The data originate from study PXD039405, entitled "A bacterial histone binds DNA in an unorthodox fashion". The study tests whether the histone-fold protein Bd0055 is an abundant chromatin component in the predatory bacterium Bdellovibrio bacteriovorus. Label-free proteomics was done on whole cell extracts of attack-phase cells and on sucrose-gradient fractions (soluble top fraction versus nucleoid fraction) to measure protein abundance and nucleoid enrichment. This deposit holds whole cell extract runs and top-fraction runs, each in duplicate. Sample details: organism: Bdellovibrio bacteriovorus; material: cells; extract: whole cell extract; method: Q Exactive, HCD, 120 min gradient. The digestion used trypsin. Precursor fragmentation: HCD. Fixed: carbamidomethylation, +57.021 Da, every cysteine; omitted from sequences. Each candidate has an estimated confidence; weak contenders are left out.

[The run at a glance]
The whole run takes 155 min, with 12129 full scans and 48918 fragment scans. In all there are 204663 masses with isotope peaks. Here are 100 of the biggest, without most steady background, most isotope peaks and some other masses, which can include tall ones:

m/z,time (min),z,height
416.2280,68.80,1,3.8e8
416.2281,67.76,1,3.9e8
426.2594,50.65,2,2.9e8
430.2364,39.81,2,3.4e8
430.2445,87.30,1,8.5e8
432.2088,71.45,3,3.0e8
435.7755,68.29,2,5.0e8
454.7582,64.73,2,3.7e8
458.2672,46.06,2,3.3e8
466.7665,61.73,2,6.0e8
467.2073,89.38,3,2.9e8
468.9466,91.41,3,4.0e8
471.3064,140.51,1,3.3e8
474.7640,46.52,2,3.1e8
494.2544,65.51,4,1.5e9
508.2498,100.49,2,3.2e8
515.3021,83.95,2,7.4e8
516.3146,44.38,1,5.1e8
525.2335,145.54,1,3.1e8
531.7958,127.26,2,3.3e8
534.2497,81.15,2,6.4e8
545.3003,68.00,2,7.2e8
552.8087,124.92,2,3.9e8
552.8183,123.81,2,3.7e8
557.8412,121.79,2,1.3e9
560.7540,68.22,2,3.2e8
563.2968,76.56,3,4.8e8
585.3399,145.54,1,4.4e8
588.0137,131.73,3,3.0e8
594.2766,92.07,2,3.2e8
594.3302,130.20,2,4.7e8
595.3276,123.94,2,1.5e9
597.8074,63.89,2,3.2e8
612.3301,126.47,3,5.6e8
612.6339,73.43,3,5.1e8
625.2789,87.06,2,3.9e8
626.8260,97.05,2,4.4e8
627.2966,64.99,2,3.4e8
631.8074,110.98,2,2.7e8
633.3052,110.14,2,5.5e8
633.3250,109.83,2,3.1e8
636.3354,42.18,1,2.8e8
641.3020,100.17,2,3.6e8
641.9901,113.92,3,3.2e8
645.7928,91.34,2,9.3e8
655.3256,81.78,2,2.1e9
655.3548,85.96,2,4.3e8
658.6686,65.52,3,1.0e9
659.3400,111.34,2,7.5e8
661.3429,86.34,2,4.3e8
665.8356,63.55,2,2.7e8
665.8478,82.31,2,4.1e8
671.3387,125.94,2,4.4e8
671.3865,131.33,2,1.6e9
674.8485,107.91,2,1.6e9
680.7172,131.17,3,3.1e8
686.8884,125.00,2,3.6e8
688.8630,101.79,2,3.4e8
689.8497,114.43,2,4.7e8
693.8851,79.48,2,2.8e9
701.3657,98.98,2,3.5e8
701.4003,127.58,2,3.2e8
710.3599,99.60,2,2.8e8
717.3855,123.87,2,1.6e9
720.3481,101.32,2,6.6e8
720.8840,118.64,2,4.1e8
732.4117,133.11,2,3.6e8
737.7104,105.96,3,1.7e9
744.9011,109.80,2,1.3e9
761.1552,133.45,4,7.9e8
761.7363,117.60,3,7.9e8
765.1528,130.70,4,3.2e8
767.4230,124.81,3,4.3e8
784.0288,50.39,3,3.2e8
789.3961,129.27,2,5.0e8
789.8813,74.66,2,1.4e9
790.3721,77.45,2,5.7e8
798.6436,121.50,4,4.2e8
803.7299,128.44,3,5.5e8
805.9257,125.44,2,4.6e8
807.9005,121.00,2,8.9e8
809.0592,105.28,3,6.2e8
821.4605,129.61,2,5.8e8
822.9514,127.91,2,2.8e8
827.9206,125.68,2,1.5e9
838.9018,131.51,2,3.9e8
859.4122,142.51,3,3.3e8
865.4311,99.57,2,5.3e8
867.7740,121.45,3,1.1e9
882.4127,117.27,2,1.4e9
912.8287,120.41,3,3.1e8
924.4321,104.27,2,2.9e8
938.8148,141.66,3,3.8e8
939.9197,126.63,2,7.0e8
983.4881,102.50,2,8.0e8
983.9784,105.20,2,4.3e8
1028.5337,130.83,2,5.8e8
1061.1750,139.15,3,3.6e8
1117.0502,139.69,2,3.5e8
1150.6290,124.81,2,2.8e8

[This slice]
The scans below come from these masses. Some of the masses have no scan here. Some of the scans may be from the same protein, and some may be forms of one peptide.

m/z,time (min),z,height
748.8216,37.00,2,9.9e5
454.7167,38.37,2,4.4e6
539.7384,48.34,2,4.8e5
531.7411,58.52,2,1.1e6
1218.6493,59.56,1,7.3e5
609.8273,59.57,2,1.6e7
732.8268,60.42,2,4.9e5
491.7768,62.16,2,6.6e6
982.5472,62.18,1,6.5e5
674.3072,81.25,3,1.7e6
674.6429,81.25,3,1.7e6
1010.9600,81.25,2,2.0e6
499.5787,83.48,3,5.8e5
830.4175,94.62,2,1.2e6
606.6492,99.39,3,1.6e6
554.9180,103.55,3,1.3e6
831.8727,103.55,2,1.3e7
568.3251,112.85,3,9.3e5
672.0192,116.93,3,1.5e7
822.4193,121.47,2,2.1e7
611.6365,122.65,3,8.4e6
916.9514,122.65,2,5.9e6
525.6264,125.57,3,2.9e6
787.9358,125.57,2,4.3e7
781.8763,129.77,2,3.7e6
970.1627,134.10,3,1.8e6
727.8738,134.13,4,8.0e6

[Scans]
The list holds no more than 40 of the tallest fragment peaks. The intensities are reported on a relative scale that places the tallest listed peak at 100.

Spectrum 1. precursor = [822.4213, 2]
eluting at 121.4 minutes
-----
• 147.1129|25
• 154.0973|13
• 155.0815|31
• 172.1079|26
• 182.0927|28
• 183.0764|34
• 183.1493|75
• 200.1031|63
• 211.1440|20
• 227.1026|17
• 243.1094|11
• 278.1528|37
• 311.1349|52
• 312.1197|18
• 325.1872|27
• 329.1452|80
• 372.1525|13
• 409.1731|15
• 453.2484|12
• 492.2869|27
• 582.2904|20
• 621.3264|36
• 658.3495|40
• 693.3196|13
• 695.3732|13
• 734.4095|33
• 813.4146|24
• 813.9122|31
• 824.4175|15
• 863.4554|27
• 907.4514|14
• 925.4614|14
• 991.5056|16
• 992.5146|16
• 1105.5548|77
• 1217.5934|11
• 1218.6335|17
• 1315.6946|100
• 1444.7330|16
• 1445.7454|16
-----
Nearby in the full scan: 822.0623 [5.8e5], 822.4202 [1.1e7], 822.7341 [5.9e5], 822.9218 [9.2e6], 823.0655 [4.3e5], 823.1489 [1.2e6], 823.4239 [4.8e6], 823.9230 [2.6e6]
Identified fragments: 147.1129 = y1; 278.1528 = y2; 492.2869 = y4; 621.3264 = y5; 734.4095 = y6; 863.4554 = y7; 991.5056 = y8; 1105.5548 = y9; 1218.6335 = y10; 1315.6946 = y11; 658.3495 = y11++; 1444.7330 = y12; 200.1031 = b2; 329.1452 = b3; 182.0927 = b2-H2O; 183.0764 = b2-NH3; 311.1349 = b3-H2O; 312.1197 = b3-NH3; 409.1731 = b4-NH3; 172.1079 = a2; 813.4146 = p-H2O++; 813.9122 = p-NH3++; 183.1493 = int PI-CO; 211.1440 = int PI; 227.1026 = int EP; 243.1094 = int NQ; 325.1872 = int PIN; 372.1525 = int NQE; 453.2484 = int PINQ; 582.2904 = int PINQE; 695.3732 = int PINQEI; 992.5146 = y8 M+1; 1445.7454 = y12 M+1
Assignment: QAEPINQEIETLMK
Confidence: very high

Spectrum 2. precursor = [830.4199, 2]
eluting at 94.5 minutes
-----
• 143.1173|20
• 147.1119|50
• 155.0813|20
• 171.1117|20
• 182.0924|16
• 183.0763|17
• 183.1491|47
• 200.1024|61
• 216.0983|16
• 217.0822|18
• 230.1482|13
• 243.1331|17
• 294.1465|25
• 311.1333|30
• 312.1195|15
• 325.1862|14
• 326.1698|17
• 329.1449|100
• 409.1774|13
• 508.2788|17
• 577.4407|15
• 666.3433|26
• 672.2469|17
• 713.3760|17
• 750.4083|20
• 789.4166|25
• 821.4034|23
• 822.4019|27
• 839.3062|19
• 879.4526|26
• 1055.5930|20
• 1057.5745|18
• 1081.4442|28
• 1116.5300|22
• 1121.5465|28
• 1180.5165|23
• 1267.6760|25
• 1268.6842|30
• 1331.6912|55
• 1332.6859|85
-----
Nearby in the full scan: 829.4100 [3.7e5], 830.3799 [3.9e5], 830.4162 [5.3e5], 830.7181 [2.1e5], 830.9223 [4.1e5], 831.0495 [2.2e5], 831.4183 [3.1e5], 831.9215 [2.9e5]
Relative to scan 1, the neutral mass is about 16.00 Da heavier. Recurring here: that scan's b2, b3 and y1. Moved by the same mass: scan 1's y2 to 294.1465, y4 to 508.2788, y6 to 750.4083, y7 to 879.4526, y9 to 1121.5465.
Identified fragments: 147.1119 = y1; 294.1465 = y2; 508.2788 = y4; 750.4083 = y6; 879.4526 = y7; 1121.5465 = y9; 1331.6912 = y11; 666.3433 = y11++; 200.1024 = b2; 329.1449 = b3; 230.1482 = y2-CH4SO; 182.0924 = b2-H2O; 183.0763 = b2-NH3; 311.1333 = b3-H2O; 312.1195 = b3-NH3; 409.1774 = b4-NH3; 821.4034 = p-H2O++; 243.1331 = int EI; 325.1862 = int PIN; 1332.6859 = y11 M+1
Assignment: QAEPINQEIETLM(ox)K
Confidence: very high

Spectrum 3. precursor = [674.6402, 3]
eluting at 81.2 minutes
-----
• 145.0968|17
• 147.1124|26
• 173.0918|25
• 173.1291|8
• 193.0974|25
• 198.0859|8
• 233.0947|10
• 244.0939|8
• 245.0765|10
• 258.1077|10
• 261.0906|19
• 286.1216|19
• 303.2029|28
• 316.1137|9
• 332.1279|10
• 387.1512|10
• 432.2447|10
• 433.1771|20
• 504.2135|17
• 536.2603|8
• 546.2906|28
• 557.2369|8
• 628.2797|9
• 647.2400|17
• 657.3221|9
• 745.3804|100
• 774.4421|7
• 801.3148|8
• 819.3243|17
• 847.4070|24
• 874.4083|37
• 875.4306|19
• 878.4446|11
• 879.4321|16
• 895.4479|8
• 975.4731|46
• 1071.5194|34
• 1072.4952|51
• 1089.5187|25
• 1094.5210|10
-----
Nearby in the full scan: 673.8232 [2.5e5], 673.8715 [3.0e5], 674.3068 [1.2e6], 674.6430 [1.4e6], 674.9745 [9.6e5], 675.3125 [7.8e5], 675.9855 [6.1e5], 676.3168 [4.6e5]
Identified fragments: 147.1124 = y1; 303.2029 = y3; 432.2447 = y4; 546.2906 = y5; 745.3804 = y7; 975.4731 = y9; 1089.5187 = y10; 173.0918 = b2; 433.1771 = b4; 504.2135 = b5; 819.3243 = b8; 657.3221 = y6-NH3; 1071.5194 = y10-H2O; 1072.4952 = y10-NH3; 536.2603 = y10-H2O++; 286.1216 = b3-H2O; 557.2369 = b6-H2O; 801.3148 = b8-H2O; 145.0968 = a2; 233.0947 = int TM; 244.0939 = int NE; 245.0765 = int DE; 258.1077 = int AAD; 261.0906 = int ME; 316.1137 = int ADE; 332.1279 = int MEA; 387.1512 = int EAAD
Assignment: ATMEAADEINTEAQNEGVK selected as M+1
Confidence: high

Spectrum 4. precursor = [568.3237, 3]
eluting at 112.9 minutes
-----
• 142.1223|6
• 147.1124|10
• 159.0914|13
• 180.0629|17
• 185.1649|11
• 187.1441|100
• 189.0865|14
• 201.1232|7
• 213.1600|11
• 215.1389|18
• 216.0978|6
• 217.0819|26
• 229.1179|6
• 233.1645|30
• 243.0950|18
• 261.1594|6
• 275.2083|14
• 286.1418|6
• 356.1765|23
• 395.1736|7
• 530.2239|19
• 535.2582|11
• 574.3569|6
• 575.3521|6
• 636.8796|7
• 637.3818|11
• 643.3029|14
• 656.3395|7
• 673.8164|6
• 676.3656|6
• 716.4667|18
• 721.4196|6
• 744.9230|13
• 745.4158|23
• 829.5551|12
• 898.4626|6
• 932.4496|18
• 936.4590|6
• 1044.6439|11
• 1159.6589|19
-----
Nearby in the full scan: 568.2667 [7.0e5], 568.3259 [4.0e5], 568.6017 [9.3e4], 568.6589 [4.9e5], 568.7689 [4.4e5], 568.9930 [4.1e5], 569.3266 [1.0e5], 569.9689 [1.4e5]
Identified fragments: 147.1124 = y1; 275.2083 = y2; 716.4667 = y6; 829.5551 = y7; 1044.6439 = y9; 1159.6589 = y10; 636.8796 = y11++; 744.9230 = y13++; 215.1389 = b2; 187.1441 = a2
Assignment: TISEIDSQISQLIKK
Confidence: very high

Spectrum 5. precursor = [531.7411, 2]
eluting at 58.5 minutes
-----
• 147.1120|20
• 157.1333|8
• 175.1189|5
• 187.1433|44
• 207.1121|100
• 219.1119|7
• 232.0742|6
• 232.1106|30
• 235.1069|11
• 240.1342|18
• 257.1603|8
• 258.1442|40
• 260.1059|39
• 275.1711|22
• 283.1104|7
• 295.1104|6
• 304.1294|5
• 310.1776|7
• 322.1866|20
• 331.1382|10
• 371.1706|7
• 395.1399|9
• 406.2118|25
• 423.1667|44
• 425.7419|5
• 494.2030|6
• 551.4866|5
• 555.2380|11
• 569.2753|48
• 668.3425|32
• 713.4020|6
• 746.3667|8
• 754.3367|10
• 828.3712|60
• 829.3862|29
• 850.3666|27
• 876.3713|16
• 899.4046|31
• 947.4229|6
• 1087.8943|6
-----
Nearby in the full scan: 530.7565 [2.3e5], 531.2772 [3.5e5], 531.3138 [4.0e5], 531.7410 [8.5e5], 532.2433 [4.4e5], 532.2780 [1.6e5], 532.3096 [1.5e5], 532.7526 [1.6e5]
Identified fragments: 147.1120 = y1; 275.1711 = y2; 406.2118 = y3; 569.2753 = y4; 668.3425 = y5; 828.3712 = y6; 899.4046 = y7; 235.1069 = b2; 395.1399 = b3; 494.2030 = b4; 257.1603 = y2-H2O; 258.1442 = y2-NH3; 207.1121 = a2; 232.0742 = int AC; 232.1106 = int CV-CO; 260.1059 = int CV; 295.1104 = int YM; 423.1667 = int CVY
Assignment: YACVYMQK
Confidence: very high

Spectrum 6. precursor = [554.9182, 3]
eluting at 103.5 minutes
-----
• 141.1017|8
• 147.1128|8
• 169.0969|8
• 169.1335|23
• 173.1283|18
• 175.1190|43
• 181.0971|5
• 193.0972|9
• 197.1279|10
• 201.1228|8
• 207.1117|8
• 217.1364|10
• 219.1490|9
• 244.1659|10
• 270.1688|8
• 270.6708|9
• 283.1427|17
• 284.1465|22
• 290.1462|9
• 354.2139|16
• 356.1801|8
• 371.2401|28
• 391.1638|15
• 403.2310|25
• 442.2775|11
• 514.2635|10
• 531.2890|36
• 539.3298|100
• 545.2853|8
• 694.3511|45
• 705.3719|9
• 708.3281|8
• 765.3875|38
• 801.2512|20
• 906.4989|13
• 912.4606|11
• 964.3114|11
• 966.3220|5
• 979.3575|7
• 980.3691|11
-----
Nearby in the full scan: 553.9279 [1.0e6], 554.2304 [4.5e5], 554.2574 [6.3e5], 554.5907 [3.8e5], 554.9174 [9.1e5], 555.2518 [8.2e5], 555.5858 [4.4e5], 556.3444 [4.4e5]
Identified fragments: 175.1190 = y1; 290.1462 = y2; 403.2310 = y3; 531.2890 = y4; 694.3511 = y5; 765.3875 = y6; 912.4606 = y7; 514.2635 = y4-NH3
Assignment: AGNEESYFAYQLDR
Confidence: very high

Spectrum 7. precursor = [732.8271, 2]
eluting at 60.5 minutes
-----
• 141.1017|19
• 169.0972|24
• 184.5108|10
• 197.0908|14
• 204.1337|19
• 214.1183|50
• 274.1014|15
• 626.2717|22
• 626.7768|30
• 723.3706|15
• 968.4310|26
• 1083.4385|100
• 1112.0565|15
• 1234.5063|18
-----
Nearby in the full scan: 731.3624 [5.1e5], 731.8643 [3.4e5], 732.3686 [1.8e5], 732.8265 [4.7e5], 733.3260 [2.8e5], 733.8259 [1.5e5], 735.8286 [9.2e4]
Identified fragments: 204.1337 = y2; 968.4310 = y9; 1083.4385 = y10; 626.2717 = y12++; 214.1183 = b2; 1234.5063 = y12-NH3; 197.0908 = b2-NH3; 141.1017 = int PA-CO; 169.0972 = int PA; 274.1014 = int DGT; 626.7768 = y12++ M+1
Assignment: VNPADGTMTNMEGK
Confidence: high

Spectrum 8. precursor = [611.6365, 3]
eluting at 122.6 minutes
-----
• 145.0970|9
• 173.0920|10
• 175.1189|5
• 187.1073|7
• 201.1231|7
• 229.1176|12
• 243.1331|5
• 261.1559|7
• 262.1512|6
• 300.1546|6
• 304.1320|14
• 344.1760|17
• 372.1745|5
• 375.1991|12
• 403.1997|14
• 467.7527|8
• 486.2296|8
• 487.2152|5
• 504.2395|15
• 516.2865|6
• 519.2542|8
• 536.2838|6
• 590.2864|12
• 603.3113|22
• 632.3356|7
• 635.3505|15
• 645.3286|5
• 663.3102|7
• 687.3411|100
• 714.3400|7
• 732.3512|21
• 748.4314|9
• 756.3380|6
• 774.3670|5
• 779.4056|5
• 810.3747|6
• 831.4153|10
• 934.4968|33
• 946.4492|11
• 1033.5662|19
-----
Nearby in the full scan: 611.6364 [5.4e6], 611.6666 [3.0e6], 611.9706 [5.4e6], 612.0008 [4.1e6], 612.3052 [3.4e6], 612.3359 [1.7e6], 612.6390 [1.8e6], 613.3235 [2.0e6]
Identified fragments: 261.1559 = y2; 375.1991 = y3; 504.2395 = y4; 603.3113 = y5; 732.3512 = y6; 831.4153 = y7; 946.4492 = y8; 173.0920 = b2; 304.1320 = b3; 403.1997 = b4; 516.2865 = b5; 645.3286 = b6; 774.3670 = b7; 486.2296 = y4-H2O; 487.2152 = y4-NH3; 714.3400 = y6-H2O; 145.0970 = a2; 372.1745 = int IEE
Assignment: TAMVIEELDVEVENNK
Confidence: very high
Likely also present: LGIHDVIADVIPAQESR, 3+, precursor 611.67. Ions: 175.1189 = y1; 262.1512 = y2; 519.2542 = y4; 536.2838 = b5; 590.2864 = y5; 635.3505 = b6; 687.3411 = y6; 748.4314 = b7; 934.4968 = b9; 1033.5662 = b10

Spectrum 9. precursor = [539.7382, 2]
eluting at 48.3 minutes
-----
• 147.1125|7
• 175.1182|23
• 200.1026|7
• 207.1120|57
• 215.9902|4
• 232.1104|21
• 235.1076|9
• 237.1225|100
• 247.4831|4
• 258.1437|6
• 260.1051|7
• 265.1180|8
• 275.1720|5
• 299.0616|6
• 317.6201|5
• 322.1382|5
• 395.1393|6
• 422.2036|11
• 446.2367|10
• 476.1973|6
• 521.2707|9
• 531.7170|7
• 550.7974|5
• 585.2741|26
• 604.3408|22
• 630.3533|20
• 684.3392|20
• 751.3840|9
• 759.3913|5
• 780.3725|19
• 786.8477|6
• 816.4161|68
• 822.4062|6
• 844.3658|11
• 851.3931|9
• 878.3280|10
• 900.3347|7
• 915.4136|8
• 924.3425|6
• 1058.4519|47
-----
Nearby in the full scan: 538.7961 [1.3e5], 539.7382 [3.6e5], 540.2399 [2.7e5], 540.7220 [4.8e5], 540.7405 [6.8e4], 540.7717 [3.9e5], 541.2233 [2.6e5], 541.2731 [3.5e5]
Against scan 5, the neutral mass is about 15.99 Da heavier. Shared peaks include that scan's b2, b3, y1 and y2. Shifted by that mass: that scan's y3 to 422.2036, y4 to 585.2741, y5 to 684.3392, y6 to 844.3658, y7 to 915.4136.
Identified fragments: 147.1125 = y1; 275.1720 = y2; 422.2036 = y3; 585.2741 = y4; 684.3392 = y5; 844.3658 = y6; 915.4136 = y7; 235.1076 = b2; 395.1393 = b3; 258.1437 = y2-NH3; 521.2707 = y4-CH4SO; 780.3725 = y6-CH4SO; 476.1973 = b4-H2O; 207.1120 = a2
Assignment: YACVYM(ox)QK
Confidence: very high

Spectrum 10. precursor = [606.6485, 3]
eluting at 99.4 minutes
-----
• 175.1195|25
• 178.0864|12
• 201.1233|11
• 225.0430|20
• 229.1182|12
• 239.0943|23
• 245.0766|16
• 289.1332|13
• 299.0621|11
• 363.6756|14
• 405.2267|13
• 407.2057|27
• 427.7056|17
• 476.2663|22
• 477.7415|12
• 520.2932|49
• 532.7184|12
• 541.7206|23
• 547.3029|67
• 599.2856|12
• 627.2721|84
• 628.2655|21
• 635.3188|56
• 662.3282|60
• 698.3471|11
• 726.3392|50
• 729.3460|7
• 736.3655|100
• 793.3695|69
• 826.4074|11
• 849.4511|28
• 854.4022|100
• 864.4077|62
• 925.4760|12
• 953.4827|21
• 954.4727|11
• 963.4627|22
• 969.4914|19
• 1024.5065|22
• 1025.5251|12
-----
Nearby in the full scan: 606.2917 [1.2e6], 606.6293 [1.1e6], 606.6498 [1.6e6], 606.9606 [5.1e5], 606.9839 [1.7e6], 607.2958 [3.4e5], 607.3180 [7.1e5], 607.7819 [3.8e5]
Identified fragments: 175.1195 = y1; 407.2057 = y3; 520.2932 = y4; 635.3188 = y5; 736.3655 = y6; 849.4511 = y7; 969.4914 = b8
Assignment: KKEPLEDELTDIMTR
Confidence: low
Not ruled out: KKEPLEDELTDLMTR (low)

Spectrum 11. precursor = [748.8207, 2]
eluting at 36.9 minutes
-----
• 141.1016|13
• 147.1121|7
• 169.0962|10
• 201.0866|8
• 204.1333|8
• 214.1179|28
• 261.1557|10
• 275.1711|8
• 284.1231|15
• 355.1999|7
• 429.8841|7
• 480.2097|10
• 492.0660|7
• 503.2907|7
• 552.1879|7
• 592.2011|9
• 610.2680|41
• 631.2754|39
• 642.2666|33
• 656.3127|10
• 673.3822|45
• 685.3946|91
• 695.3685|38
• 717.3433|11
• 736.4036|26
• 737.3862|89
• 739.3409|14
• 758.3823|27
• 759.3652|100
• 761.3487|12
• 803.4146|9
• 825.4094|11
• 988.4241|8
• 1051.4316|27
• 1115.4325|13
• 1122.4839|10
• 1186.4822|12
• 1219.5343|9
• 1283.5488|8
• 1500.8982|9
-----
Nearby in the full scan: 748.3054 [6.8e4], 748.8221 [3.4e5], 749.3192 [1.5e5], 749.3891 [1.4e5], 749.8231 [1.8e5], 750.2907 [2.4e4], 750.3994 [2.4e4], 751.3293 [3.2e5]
Relative to scan 7, this peptide measures about 31.99 Da heavier. The peaks in common include scan 7's b2 and y2. Shifted by that mass, divided by the ion's charge: that scan's y10 to 1115.4325, y12++ to 642.2666.
Identified fragments: 147.1121 = y1; 204.1333 = y2; 480.2097 = y4; 1115.4325 = y10; 1186.4822 = y11; 642.2666 = y12++; 214.1179 = b2; 1051.4316 = y10-CH4SO; 610.2680 = y12-CH4SO++
Assignment: VNPADGTM(ox)TNM(ox)EGK
Confidence: high

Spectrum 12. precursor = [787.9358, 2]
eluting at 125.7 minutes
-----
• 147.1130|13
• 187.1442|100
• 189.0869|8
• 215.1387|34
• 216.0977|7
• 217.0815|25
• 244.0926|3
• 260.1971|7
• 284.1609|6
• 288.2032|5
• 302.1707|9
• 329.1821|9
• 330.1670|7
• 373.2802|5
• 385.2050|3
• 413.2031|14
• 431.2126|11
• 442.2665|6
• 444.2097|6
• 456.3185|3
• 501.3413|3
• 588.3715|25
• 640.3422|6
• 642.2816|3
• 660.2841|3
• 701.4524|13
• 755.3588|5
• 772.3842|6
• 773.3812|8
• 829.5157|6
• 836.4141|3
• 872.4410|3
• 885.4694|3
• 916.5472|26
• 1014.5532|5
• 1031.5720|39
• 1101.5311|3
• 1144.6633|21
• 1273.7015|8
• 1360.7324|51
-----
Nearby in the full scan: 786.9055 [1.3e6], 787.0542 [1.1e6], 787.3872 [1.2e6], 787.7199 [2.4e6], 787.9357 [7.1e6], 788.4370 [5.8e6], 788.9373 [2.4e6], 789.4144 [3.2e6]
Compared with scan 4, this peptide measures about 128.09 Da lighter. Shared peaks include scan 4's b2 and y1. Moved by the same mass: that scan's y6 to 588.3715 (y5 here), y7 to 701.4524 (y6 here), y9 to 916.5472 (y8 here), y10 to 1031.5720 (y9 here).
Identified fragments: 147.1130 = y1; 260.1971 = y2; 373.2802 = y3; 501.3413 = y4; 588.3715 = y5; 701.4524 = y6; 829.5157 = y7; 916.5472 = y8; 1031.5720 = y9; 1144.6633 = y10; 1273.7015 = y11; 1360.7324 = y12; 215.1387 = b2; 302.1707 = b3; 431.2126 = b4; 1014.5532 = y9-NH3; 284.1609 = b3-H2O; 413.2031 = b4-H2O; 187.1442 = a2; 189.0869 = int SE-CO; 216.0977 = int SQ; 217.0815 = int SE; 329.1821 = int SQI; 330.1670 = int ISE; 442.2665 = int ISQL; 444.2097 = int IDSQ
Assignment: TISEIDSQISQLIK
Confidence: very high

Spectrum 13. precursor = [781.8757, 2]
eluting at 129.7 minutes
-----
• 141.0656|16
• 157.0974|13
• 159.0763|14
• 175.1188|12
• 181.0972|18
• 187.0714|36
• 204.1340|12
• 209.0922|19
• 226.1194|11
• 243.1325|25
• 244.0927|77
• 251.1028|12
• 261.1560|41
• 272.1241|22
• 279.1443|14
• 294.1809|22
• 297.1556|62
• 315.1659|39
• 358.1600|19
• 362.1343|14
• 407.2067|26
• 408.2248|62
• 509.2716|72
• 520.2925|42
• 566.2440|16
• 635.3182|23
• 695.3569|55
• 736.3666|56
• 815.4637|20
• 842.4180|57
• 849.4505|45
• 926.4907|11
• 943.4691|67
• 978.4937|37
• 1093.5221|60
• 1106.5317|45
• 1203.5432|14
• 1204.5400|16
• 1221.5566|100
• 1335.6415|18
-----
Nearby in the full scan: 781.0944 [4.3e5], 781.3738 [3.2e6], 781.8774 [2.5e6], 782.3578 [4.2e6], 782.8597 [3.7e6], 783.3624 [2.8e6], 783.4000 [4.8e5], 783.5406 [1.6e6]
Identified fragments: 175.1188 = y1; 407.2067 = y3; 520.2925 = y4; 635.3182 = y5; 736.3666 = y6; 849.4505 = y7; 978.4937 = y8; 1093.5221 = y9; 1335.6415 = y11; 209.0922 = b2-H2O; 566.2440 = b5-H2O; 358.1600 = int LED
Assignment: EPLEDELTDIMTR selected as M+1
Confidence: moderate
Not ruled out: EPLEDELTDLMTR selected as M+1 (very low)

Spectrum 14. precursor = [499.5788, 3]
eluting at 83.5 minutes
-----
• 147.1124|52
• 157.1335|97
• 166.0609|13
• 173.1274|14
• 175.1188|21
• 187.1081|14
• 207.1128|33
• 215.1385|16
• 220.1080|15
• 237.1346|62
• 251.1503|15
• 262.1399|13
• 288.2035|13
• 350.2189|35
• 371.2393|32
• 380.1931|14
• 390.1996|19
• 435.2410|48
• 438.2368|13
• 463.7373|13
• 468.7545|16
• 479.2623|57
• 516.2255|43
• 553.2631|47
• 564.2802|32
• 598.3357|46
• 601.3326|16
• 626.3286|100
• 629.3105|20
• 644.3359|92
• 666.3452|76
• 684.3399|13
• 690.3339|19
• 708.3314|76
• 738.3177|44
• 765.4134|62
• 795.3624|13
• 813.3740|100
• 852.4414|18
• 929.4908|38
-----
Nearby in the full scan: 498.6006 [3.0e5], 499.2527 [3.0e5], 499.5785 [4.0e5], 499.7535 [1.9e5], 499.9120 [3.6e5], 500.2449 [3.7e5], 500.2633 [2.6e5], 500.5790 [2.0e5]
Identified fragments: 175.1188 = y1; 288.2035 = y2; 435.2410 = y3; 564.2802 = y4; 708.3314 = y6; 237.1346 = b2; 350.2189 = b3; 479.2623 = b4; 626.3286 = b5; 371.2393 = y3-CH4SO; 644.3359 = y6-CH4SO; 598.3357 = a5; 380.1931 = int HLE; 390.1996 = int LEF
Assignment: VHLEFYGSEM(ox)IR
Confidence: very high
Likely also present: FSVIDQYK, 2+, precursor 500.26. Ions: 147.1124 = y1; 438.2368 = y3; 553.2631 = y4; 666.3452 = y5; 765.4134 = y6; 852.4414 = y7

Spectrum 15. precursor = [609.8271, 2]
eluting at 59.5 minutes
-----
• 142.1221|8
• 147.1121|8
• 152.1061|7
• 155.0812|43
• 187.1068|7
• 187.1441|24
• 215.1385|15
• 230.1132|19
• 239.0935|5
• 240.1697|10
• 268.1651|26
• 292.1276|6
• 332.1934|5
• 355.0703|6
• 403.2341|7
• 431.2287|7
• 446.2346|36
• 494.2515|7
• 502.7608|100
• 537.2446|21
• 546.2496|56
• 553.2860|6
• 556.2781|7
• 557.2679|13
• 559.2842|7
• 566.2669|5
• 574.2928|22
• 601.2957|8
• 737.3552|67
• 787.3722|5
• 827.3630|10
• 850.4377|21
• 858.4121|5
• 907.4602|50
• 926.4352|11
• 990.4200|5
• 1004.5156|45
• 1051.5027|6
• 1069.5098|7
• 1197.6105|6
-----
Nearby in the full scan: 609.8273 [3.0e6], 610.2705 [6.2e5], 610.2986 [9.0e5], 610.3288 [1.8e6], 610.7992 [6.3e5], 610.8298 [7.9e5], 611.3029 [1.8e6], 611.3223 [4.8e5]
Identified fragments: 147.1121 = y1; 332.1934 = y3; 446.2346 = y5; 574.2928 = y6; 737.3552 = y7; 850.4377 = y8; 907.4602 = y9; 1004.5156 = y10; 502.7608 = y10++; 553.2860 = y11++; 215.1385 = b2; 557.2679 = y6-NH3; 494.2515 = y10-NH3++; 187.1441 = a2; 155.0812 = int PG; 268.1651 = int PGI; 292.1276 = int YQ; 431.2287 = int PGIY; 559.2842 = int PGIYQ
Assignment: LTPGIYQGGNAK
Confidence: very high

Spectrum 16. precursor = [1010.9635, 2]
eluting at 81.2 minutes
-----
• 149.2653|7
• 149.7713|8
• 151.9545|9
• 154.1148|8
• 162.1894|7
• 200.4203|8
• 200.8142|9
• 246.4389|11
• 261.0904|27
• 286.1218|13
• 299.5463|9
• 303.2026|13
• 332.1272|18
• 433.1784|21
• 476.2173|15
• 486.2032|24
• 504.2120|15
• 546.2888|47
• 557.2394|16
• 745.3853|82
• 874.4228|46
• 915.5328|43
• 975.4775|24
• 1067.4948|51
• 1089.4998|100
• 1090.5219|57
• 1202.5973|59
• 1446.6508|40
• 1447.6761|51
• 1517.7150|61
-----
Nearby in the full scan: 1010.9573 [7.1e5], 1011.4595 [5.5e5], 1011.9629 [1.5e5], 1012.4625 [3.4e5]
Identified fragments: 303.2026 = y3; 546.2888 = y5; 745.3853 = y7; 874.4228 = y8; 975.4775 = y9; 1089.4998 = y10; 1202.5973 = y11; 1446.6508 = y13; 1517.7150 = y14; 433.1784 = b4; 504.2120 = b5; 286.1218 = b3-H2O; 486.2032 = b5-H2O; 557.2394 = b6-H2O; 476.2173 = a5; 261.0904 = int ME; 332.1272 = int MEA
Assignment: ATMEAADEINTEAQNEGVK
Confidence: very high

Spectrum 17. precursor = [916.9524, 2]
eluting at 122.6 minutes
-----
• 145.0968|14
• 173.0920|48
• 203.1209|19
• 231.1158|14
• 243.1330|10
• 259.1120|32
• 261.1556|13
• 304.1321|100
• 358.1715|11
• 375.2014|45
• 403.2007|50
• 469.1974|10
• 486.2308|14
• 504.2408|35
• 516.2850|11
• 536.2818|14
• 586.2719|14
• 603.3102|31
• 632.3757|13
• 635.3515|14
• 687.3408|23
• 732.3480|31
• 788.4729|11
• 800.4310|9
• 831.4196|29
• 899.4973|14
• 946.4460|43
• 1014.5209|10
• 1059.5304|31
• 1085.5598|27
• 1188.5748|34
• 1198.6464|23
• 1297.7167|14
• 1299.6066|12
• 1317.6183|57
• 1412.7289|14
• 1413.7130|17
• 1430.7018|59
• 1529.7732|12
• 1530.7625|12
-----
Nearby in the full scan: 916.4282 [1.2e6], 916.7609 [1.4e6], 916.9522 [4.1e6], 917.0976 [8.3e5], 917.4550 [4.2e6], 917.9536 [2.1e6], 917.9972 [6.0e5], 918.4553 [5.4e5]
Same neutral mass as scan 8, at another charge and at about the same time. Shared peaks include scan 8's b5, y2, y3, y4, y5, y6, y7 and y8.
Identified fragments: 261.1556 = y2; 375.2014 = y3; 504.2408 = y4; 603.3102 = y5; 732.3480 = y6; 831.4196 = y7; 946.4460 = y8; 1059.5304 = y9; 1188.5748 = y10; 1317.6183 = y11; 1430.7018 = y12; 1529.7732 = y13; 173.0920 = b2; 304.1321 = b3; 403.2007 = b4; 516.2850 = b5; 358.1715 = y3-NH3; 486.2308 = y4-H2O; 1299.6066 = y11-H2O; 145.0968 = a2; 203.1209 = int MV-CO; 231.1158 = int MV; 243.1330 = int IE
Assignment: TAMVIEELDVEVENNK
Confidence: very high
Likely also present: LGIHDVIADVIPAQESR, 2+, precursor 917.00. Ions: 536.2818 = b5; 635.3515 = b6; 687.3408 = y6; 800.4310 = y7; 899.4973 = y8; 1014.5209 = y9; 1085.5598 = y10; 1198.6464 = y11; 1297.7167 = y12; 1412.7289 = y13

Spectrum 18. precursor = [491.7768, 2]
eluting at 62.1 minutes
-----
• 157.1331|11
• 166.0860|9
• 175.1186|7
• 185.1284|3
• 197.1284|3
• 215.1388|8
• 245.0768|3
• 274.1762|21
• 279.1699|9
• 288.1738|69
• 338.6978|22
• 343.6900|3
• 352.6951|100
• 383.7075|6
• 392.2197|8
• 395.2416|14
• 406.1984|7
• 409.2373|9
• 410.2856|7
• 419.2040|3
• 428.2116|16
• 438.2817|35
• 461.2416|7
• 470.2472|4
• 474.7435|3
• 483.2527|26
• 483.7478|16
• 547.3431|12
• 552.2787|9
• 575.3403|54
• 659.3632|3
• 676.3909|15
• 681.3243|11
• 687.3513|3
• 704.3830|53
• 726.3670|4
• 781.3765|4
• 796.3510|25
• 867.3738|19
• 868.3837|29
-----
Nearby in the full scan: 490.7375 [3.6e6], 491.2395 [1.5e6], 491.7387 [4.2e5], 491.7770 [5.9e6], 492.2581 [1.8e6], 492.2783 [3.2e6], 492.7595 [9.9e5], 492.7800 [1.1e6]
Identified fragments: 166.0860 = y1; 279.1699 = y2; 438.2817 = b4; 575.3403 = b5; 288.1738 = b5++; 704.3830 = b6; 352.6951 = b6++; 409.2373 = b7++; 687.3513 = b6-NH3; 343.6900 = b6-H2O++; 410.2856 = a4; 547.3431 = a5; 676.3909 = a6; 157.1331 = int LA-CO; 185.1284 = int LA
Assignment: RPLAHEIF
Confidence: very high

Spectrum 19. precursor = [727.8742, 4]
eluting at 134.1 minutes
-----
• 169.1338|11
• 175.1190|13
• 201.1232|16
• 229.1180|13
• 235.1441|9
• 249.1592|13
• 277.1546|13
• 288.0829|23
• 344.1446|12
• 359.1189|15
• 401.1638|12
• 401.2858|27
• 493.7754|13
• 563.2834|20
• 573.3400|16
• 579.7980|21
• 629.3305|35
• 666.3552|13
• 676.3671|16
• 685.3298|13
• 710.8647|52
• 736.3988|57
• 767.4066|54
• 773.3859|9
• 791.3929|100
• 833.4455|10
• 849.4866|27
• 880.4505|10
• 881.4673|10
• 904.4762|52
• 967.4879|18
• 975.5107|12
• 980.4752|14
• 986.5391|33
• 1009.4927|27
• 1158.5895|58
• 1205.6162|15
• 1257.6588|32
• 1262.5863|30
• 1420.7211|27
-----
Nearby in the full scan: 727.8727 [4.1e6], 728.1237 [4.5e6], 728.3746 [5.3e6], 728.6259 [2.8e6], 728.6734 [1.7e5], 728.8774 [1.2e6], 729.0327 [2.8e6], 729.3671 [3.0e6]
Identified fragments: 175.1190 = y1; 401.2858 = y3; 573.3400 = y5; 736.3988 = y6; 849.4866 = y7; 986.5391 = y8; 493.7754 = y8++; 1158.5895 = y10; 579.7980 = y10++; 1257.6588 = y11; 629.3305 = y11++; 1420.7211 = y12; 710.8647 = y12++; 767.4066 = y13++; 881.4673 = y15++; 967.4879 = y17++; 563.2834 = b5; 676.3671 = b6; 791.3929 = b7; 904.4762 = b8; 975.5107 = b9; 1262.5863 = b12; 773.3859 = b7-H2O; 201.1232 = int DL-CO; 229.1180 = int DL; 249.1592 = int LY-CO; 277.1546 = int LY; 288.0829 = int GDD; 344.1446 = int DLD; 359.1189 = int AGDD; 401.1638 = int GDDI
Assignment: KFTADLDLAGDDILYVGDHIYGDILR
Confidence: very high

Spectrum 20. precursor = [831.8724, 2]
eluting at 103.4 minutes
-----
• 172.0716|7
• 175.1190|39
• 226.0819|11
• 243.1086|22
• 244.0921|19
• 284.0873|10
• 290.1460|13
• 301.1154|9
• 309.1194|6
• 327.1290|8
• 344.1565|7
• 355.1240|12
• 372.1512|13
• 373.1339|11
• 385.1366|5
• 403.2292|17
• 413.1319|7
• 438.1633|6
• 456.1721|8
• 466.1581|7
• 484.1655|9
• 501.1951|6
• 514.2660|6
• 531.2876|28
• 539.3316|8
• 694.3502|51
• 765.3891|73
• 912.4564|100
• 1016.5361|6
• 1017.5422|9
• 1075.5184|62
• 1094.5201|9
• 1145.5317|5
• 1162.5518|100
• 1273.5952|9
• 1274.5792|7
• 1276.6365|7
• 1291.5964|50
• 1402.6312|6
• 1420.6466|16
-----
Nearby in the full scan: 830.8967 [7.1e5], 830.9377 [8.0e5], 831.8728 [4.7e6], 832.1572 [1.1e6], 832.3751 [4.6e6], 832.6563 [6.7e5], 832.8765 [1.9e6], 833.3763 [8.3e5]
The same neutral mass as scan 6, in a different charge state and at about the same time. Shared peaks include that scan's y1, y2, y3, y4, y5, y6 and y7.
Identified fragments: 175.1190 = y1; 290.1460 = y2; 403.2292 = y3; 531.2876 = y4; 694.3502 = y5; 765.3891 = y6; 912.4564 = y7; 1075.5184 = y8; 1162.5518 = y9; 1291.5964 = y10; 1420.6466 = y11; 243.1086 = b3; 372.1512 = b4; 501.1951 = b5; 514.2660 = y4-NH3; 1145.5317 = y9-NH3; 1273.5952 = y10-H2O; 1274.5792 = y10-NH3; 1402.6312 = y11-H2O; 226.0819 = b3-NH3; 355.1240 = b4-NH3; 484.1655 = b5-NH3; 344.1565 = a4; 172.0716 = int GN; 244.0921 = int NE; 301.1154 = int GNE; 373.1339 = int NEE
Assignment: AGNEESYFAYQLDR
Confidence: very high

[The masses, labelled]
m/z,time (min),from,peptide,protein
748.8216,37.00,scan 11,VNPADGTM(ox)TNM(ox)EGK,5'-nucleotidase (Q6MHJ1)
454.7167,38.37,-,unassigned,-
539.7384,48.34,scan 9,YACVYM(ox)QK,5'-nucleotidase (Q6MHJ1)
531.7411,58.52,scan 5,YACVYMQK,5'-nucleotidase (Q6MHJ1)
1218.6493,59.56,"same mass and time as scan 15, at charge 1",LTPGIYQGGNAK,5'-nucleotidase (Q6MHJ1)
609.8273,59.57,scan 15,LTPGIYQGGNAK,5'-nucleotidase (Q6MHJ1)
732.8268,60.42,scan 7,VNPADGTMTNMEGK,5'-nucleotidase (Q6MHJ1)
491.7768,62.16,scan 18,RPLAHEIF,5'-nucleotidase (Q6MHJ1)
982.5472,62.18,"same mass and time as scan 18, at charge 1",RPLAHEIF,5'-nucleotidase (Q6MHJ1)
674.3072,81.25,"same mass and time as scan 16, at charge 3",ATMEAADEINTEAQNEGVK,Uncharacterized protein (Q6MND1)
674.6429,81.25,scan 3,ATMEAADEINTEAQNEGVK selected as M+1,Uncharacterized protein (Q6MND1)
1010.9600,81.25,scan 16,ATMEAADEINTEAQNEGVK,Uncharacterized protein (Q6MND1)
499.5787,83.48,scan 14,VHLEFYGSEM(ox)IR,Uncharacterized protein (Q6MND1)
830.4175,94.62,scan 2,QAEPINQEIETLM(ox)K,5'-nucleotidase (Q6MHJ1)
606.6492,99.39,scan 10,KKEPLEDELTDIMTR (I or L uncertain),5'-nucleotidase (Q6MHJ1)
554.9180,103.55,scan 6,AGNEESYFAYQLDR,5'-nucleotidase (Q6MHJ1)
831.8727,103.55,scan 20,AGNEESYFAYQLDR,5'-nucleotidase (Q6MHJ1)
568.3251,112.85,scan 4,TISEIDSQISQLIKK,5'-nucleotidase (Q6MHJ1)
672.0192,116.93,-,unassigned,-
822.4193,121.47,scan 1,QAEPINQEIETLMK,5'-nucleotidase (Q6MHJ1)
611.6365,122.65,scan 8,TAMVIEELDVEVENNK,5'-nucleotidase (Q6MHJ1)
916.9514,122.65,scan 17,TAMVIEELDVEVENNK,5'-nucleotidase (Q6MHJ1)
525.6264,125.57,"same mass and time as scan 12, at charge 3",TISEIDSQISQLIK,5'-nucleotidase (Q6MHJ1)
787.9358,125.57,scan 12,TISEIDSQISQLIK,5'-nucleotidase (Q6MHJ1)
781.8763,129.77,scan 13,EPLEDELTDIMTR selected as M+1 (I or L uncertain),5'-nucleotidase (Q6MHJ1)
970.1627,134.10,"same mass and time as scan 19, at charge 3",KFTADLDLAGDDILYVGDHIYGDILR,5'-nucleotidase (Q6MHJ1)
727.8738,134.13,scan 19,KFTADLDLAGDDILYVGDHIYGDILR,5'-nucleotidase (Q6MHJ1)

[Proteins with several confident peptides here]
- Scans 1, 2, 4, 5, 6, 7, 8, 9, 10, 11, 12, 13, 15, 17, 18, 19 and 20: 12 peptides of 5'-nucleotidase (Bd3551, Q6MHJ1). These scans cover residues 259-310, 319-363, 382-396, 411-432 and 450-457 of its 457 residues.
- Scans 3, 14 and 16: 2 peptides of Uncharacterized protein (Bd1327, Q6MND1). These scans cover residues 62-80 and 115-126 of its 202 residues.